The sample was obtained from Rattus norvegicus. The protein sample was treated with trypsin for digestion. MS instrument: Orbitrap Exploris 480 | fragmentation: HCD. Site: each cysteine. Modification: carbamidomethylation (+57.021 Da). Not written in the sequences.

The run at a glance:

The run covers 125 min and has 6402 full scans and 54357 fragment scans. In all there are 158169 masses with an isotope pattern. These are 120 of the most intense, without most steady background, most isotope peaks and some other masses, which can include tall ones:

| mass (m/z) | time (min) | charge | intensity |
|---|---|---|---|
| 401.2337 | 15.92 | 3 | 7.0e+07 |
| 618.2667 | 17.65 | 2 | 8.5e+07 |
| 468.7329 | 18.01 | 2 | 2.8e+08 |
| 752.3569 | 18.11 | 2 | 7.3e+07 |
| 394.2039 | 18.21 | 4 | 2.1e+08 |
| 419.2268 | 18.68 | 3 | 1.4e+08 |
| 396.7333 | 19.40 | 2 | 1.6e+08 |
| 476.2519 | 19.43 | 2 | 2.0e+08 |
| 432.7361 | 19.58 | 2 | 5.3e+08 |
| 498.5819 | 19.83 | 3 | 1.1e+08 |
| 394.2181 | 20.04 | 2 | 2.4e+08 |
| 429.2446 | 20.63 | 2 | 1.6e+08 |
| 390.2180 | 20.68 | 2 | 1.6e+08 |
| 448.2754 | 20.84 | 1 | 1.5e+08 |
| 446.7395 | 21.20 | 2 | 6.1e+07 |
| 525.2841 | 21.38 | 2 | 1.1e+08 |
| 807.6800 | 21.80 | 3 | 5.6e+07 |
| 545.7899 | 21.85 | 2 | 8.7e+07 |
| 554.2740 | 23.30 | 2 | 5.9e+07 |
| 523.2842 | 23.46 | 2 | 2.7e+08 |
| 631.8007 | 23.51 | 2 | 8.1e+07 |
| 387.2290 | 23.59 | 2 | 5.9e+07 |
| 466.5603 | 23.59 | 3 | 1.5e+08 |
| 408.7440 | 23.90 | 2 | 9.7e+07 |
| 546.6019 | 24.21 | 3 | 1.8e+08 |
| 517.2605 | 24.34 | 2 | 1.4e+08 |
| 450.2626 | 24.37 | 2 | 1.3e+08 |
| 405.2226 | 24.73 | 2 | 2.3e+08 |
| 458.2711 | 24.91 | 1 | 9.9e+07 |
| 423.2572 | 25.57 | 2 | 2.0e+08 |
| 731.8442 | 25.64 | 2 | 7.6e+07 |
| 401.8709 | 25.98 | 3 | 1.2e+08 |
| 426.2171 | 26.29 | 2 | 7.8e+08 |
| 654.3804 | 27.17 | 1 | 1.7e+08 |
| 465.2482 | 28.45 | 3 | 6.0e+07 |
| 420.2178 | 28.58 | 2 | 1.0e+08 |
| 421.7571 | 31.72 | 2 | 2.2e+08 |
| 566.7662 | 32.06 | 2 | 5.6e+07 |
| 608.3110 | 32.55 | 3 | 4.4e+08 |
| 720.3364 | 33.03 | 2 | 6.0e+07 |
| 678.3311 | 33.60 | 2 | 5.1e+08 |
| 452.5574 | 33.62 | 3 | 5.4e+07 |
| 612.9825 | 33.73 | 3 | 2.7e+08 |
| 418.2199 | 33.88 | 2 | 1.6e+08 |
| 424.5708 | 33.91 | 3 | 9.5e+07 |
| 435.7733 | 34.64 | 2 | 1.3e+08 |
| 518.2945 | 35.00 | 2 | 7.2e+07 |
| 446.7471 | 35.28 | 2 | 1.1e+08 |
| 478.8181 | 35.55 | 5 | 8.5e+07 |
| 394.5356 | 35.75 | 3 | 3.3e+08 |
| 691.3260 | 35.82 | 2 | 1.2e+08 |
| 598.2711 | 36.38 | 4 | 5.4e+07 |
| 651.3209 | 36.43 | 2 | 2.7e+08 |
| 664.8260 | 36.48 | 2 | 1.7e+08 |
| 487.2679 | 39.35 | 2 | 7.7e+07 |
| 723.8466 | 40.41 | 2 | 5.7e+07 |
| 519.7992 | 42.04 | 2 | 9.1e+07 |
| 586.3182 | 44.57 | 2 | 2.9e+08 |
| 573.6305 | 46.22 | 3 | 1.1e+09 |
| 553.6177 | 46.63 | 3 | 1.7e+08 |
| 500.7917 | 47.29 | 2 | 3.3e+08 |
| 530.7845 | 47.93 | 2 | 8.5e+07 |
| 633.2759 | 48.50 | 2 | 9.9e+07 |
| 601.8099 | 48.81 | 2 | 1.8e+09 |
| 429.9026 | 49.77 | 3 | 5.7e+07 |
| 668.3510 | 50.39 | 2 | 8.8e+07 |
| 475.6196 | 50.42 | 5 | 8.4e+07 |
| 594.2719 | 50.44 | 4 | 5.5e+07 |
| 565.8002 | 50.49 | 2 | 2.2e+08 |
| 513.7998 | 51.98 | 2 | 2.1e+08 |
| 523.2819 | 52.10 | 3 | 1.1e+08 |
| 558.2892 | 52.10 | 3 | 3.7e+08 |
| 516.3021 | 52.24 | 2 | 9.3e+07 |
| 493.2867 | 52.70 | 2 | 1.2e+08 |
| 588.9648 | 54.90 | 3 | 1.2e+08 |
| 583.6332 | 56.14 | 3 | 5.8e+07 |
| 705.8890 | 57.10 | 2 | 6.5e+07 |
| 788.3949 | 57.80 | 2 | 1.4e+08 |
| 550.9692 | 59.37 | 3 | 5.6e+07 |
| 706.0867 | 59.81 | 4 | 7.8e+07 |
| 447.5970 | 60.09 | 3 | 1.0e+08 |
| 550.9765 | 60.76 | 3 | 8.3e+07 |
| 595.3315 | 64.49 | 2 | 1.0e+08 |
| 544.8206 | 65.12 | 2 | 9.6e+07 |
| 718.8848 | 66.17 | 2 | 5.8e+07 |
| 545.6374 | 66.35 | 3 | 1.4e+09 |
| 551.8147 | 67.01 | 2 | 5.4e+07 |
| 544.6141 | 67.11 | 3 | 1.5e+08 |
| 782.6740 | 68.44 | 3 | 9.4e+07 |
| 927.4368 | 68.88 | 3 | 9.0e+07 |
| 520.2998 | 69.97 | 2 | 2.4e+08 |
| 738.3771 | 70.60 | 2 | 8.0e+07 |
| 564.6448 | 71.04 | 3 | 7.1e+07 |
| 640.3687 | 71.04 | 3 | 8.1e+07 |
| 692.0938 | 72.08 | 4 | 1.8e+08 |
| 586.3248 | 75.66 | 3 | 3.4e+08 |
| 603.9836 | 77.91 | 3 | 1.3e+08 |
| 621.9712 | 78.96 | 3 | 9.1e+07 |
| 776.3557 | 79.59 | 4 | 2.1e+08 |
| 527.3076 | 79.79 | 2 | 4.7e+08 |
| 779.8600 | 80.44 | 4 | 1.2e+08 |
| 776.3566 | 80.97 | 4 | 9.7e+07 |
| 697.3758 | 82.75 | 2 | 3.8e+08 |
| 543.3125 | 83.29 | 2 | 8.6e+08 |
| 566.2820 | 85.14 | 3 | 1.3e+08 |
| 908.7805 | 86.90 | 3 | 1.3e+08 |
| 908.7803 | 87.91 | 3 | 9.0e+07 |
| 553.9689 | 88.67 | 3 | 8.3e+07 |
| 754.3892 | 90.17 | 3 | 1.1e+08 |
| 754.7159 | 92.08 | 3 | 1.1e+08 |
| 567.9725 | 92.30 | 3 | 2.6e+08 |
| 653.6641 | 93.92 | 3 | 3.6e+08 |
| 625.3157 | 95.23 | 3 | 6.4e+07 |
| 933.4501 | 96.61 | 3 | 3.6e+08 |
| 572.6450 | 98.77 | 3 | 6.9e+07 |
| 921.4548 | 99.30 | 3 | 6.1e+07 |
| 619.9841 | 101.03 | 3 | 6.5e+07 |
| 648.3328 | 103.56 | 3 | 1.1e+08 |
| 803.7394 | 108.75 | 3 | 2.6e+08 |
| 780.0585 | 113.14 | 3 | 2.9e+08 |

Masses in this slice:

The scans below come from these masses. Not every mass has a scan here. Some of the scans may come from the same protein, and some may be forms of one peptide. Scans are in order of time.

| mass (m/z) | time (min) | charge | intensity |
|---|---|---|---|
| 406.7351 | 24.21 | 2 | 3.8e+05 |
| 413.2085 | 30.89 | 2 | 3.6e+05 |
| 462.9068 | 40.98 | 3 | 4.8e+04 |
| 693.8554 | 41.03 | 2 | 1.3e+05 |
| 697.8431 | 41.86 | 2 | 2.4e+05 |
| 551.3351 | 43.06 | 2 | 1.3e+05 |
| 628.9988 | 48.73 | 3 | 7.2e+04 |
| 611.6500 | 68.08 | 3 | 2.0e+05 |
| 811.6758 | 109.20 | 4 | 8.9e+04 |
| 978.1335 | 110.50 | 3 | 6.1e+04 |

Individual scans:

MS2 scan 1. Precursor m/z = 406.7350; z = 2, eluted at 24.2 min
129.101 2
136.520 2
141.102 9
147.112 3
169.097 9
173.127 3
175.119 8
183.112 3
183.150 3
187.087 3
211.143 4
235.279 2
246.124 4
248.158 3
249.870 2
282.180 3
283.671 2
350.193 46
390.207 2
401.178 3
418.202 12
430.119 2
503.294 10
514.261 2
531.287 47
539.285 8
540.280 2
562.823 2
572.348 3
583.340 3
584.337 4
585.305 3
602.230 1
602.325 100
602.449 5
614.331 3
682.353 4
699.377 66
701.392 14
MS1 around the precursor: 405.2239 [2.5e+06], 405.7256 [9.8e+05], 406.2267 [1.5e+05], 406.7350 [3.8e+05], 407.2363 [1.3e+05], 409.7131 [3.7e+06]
Fragment ions: 175.119 = y1; 418.202 = y3; 531.287 = y4; 602.325 = y5; 699.377 = y6; 350.193 = y6^2+; 211.143 = b2; 282.180 = b3; 401.178 = y3-17; 514.261 = y4-17; 585.305 = y5-17; 682.353 = y6-17; 183.150 = a2; 141.102 = int(PA-28); 169.097 = int(PA)
Proposed peptides:
#1 IPALQDR (confidence 0.95)

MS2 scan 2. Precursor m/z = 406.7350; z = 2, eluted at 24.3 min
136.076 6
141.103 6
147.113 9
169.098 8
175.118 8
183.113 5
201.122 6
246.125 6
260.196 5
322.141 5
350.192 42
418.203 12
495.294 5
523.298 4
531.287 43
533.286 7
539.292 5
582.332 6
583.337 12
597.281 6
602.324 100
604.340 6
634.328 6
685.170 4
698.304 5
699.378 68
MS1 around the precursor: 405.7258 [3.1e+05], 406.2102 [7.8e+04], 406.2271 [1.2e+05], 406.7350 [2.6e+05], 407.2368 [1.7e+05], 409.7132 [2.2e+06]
The same precursor as scan 1 and at about the same time. Recurring here: that scan's y1, y3, y4, y5, y6 and y6^2+.
Fragment ions: 175.118 = y1; 418.203 = y3; 531.287 = y4; 602.324 = y5; 699.378 = y6; 350.192 = y6^2+; 141.103 = int(PA-28); 169.098 = int(PA)
Proposed peptides:
#1 IPALQDR (confidence 0.95)

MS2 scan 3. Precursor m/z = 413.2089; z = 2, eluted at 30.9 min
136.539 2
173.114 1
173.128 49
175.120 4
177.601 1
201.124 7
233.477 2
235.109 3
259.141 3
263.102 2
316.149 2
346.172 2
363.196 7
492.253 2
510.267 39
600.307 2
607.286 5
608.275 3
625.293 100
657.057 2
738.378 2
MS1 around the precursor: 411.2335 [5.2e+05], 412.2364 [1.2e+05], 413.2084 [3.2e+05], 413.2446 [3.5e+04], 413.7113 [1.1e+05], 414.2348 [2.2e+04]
Fragment ions: 175.120 = y1; 363.196 = y3; 510.267 = y4; 625.293 = y5; 738.378 = y6; 201.124 = b2; 316.149 = b3; 259.141 = y2-17; 346.172 = y3-17; 492.253 = y4-18; 607.286 = y5-18; 608.275 = y5-17; 173.128 = a2; 235.109 = int(FS); 263.102 = int(DF)
Proposed peptides:
#1 SLDFSTR (confidence 0.99)

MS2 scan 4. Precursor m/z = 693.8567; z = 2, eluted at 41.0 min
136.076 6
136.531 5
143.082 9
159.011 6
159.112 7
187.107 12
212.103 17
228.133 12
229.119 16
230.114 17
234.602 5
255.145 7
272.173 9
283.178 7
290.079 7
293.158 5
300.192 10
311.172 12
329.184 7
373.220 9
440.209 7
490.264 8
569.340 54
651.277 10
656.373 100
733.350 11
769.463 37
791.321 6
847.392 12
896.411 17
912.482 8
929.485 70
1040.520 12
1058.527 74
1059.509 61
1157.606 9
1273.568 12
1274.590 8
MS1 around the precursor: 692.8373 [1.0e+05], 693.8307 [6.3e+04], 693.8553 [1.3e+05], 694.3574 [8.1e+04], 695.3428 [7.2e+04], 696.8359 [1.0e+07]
Fragment ions: 272.173 = y2; 373.220 = y3; 569.340 = y5; 656.373 = y6; 769.463 = y7; 929.485 = y8; 1058.527 = y9; 1157.606 = y10; 143.082 = b2; 230.114 = b3; 329.184 = b4; 255.145 = y2-17; 1040.520 = y9-18; 212.103 = b3-18; 311.172 = b4-18; 440.209 = b5-18; 159.112 = int(SV-28); 187.107 = int(SV); 229.119 = int(VE); 290.079 = int(EC)
Proposed peptides:
#1 AASVECISPVTPR (confidence 0.99)

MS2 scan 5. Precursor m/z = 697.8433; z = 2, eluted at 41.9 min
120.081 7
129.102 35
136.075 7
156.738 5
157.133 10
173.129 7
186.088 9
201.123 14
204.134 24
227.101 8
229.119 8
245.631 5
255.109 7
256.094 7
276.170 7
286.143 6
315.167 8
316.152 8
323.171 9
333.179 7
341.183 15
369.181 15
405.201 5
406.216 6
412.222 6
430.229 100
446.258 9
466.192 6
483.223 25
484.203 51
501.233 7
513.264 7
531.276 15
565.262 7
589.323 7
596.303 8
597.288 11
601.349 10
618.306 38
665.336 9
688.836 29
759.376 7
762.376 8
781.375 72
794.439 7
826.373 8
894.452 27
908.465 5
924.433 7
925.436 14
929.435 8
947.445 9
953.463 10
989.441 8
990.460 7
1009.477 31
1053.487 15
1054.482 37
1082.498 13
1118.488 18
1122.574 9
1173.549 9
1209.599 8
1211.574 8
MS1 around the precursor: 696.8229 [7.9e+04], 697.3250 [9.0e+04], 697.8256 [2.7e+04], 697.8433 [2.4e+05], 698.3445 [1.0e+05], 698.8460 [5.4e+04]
Fragment ions: 204.134 = y2; 333.179 = y3; 430.229 = y4; 531.276 = y5; 618.306 = y6; 781.375 = y7; 894.452 = y8; 1009.477 = y9; 1122.574 = y10; 1209.599 = y11; 186.088 = b2; 501.233 = b5; 129.102 = y1-18; 315.167 = y3-18; 316.152 = y3-17; 412.222 = y4-18; 513.264 = y5-18; 255.109 = b3-18; 256.094 = b3-17; 369.181 = b4-17; 483.223 = b5-18; 484.203 = b5-17; 596.303 = b6-18; 597.288 = b6-17; 759.376 = b7-18; 947.445 = b9-18; 1173.549 = b11-18; 688.836 = parent-18^2+; 173.129 = int(SL-28); 201.123 = int(SL); 227.101 = int(PE); 229.119 = int(LD); 136.075 = Imm-Y
Proposed peptides:
#1 QGSLDIYSTPEGK (confidence 0.99)

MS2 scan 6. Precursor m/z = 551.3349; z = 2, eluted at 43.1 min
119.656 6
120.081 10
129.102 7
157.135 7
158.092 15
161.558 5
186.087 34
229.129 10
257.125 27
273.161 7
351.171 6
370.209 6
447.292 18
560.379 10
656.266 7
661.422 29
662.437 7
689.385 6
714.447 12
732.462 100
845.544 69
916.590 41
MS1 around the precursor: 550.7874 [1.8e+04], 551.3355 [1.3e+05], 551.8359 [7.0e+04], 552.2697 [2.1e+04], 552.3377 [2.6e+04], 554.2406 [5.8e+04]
Fragment ions: 732.462 = y6; 845.544 = y7; 257.125 = b2; 370.209 = b3; 129.102 = y1-18; 714.447 = y6-18; 229.129 = a2
Proposed peptides:
#1 QQLVKEKTK (confidence 0.45)
#2 something unlisted (confidence 0.55)

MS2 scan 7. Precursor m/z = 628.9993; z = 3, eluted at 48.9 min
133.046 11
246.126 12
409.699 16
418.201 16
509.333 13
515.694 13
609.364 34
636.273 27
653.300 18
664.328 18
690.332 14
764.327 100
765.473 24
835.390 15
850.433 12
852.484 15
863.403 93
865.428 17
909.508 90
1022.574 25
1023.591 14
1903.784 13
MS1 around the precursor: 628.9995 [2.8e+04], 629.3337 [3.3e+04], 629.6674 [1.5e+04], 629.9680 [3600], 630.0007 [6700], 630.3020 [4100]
Fragment ions: 609.364 = y5; 852.484 = y8; 909.508 = y9; 1022.574 = y10; 636.273 = b7; 764.327 = b8; 863.403 = b9
Proposed peptides:
#1 GAPHASDQVLGSGVTYVVK (confidence 0.90)

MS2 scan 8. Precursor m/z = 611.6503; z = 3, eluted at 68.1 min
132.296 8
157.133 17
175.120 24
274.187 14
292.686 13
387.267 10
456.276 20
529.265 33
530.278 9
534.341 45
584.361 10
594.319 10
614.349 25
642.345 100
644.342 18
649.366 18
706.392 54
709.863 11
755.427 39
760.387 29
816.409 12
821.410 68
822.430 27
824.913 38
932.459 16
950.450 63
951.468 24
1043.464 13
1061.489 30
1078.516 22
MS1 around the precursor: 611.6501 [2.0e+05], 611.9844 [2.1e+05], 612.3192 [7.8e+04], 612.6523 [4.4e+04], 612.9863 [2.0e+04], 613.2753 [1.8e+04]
Fragment ions: 175.120 = y1; 274.187 = y2; 387.267 = y3; 534.341 = y4; 649.366 = y5; 706.392 = y6; 821.410 = y7; 950.450 = y8; 1078.516 = y9; 529.265 = b5; 642.345 = b6; 755.427 = b7; 932.459 = y8-18; 1061.489 = y9-17; 644.342 = y11-17^2+; 614.349 = a6
Proposed peptides:
#1 KEAEALLQEDGDFLVR (confidence 0.99)

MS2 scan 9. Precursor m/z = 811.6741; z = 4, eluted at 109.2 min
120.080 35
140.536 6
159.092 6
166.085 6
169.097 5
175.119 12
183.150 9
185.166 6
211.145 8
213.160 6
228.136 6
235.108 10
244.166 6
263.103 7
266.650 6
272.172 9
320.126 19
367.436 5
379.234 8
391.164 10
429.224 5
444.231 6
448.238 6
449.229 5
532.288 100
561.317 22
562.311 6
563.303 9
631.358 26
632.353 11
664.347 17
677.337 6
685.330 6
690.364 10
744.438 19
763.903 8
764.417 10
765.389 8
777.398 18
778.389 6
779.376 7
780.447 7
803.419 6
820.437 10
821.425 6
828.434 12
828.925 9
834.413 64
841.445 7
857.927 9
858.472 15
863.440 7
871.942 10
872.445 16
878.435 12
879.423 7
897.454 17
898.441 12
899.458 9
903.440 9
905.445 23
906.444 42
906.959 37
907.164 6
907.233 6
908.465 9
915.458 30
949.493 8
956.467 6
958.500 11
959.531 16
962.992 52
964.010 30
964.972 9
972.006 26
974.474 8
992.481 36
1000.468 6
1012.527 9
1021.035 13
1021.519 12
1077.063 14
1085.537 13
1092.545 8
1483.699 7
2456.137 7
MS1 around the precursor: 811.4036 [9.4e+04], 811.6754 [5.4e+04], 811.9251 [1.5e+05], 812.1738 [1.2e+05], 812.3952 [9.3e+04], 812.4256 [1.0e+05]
Fragment ions: 175.119 = y1; 448.238 = y3; 561.317 = y4; 690.364 = y5; 777.398 = y6; 834.413 = y7; 905.445 = y8; 992.481 = y9; 899.458 = b8; 1012.527 = b9; 763.903 = b13^2+; 828.434 = b14^2+; 871.942 = b15^2+; 915.458 = b16^2+; 972.006 = b17^2+; 1077.063 = b19^2+; 444.231 = y8-18^2+; 974.474 = y9-18; 906.444 = b16-18^2+; 962.992 = b17-18^2+; 120.080 = Imm-F; 872.445 = b15^2+ 13C
Proposed peptides:
#1 VFDSISHLITYHLESSLPIVSAGSELCLR (confidence 0.99)

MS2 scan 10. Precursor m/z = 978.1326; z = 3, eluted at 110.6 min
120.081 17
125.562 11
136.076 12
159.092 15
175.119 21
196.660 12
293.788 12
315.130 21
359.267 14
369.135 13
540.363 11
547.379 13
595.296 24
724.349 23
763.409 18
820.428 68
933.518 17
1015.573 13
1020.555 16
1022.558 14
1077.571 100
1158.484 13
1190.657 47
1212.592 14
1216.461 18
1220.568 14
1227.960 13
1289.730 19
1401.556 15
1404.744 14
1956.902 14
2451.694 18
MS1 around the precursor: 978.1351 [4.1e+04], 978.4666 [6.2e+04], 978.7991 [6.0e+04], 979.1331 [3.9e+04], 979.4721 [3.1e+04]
Fragment ions: 175.119 = y1; 763.409 = y6; 820.428 = y7; 933.518 = y8; 1020.555 = y9; 1077.571 = y10; 1190.657 = y11; 1289.730 = y12; 1404.744 = y13; 369.135 = b3; 595.296 = b5; 724.349 = b6; 1216.461 = b10; 315.130 = int(AQD); 120.081 = Imm-F
Proposed peptides:
#1 ACHILECCDGLAQDVIGSIGQAFELR (confidence 0.99)

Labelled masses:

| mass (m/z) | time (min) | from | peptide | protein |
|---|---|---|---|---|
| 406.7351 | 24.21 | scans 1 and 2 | IPALQDR | Shc3 |
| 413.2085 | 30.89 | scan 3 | SLDFSTR | Shc3 |
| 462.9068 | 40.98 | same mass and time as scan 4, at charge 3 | AASVECISPVTPR | Shc3 |
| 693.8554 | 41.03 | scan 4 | AASVECISPVTPR | Shc3 |
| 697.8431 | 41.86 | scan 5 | QGSLDIYSTPEGK | Shc3 |
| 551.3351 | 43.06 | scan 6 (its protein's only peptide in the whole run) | QQLVKEKTK (only a guess) | Golgb1, if the peptide is right (rests on one peptide) |
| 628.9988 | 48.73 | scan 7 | GAPHASDQVLGSGVTYVVK | Shc3 |
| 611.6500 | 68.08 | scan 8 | KEAEALLQEDGDFLVR | Shc3 |
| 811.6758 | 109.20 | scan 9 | VFDSISHLITYHLESSLPIVSAGSELCLR | Shc3 |
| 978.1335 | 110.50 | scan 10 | ACHILECCDGLAQDVIGSIGQAFELR | Shc3 |

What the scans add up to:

- Scans 1, 2, 3, 4, 5, 7, 8, 9 and 10: 8 peptides of SHC-transforming protein 3 (Shc3, O70143). These scans cover residues 140-158, 171-177, 279-304, 315-321, 400-412, 472-484, 507-522 and 559-587 of its 594 residues.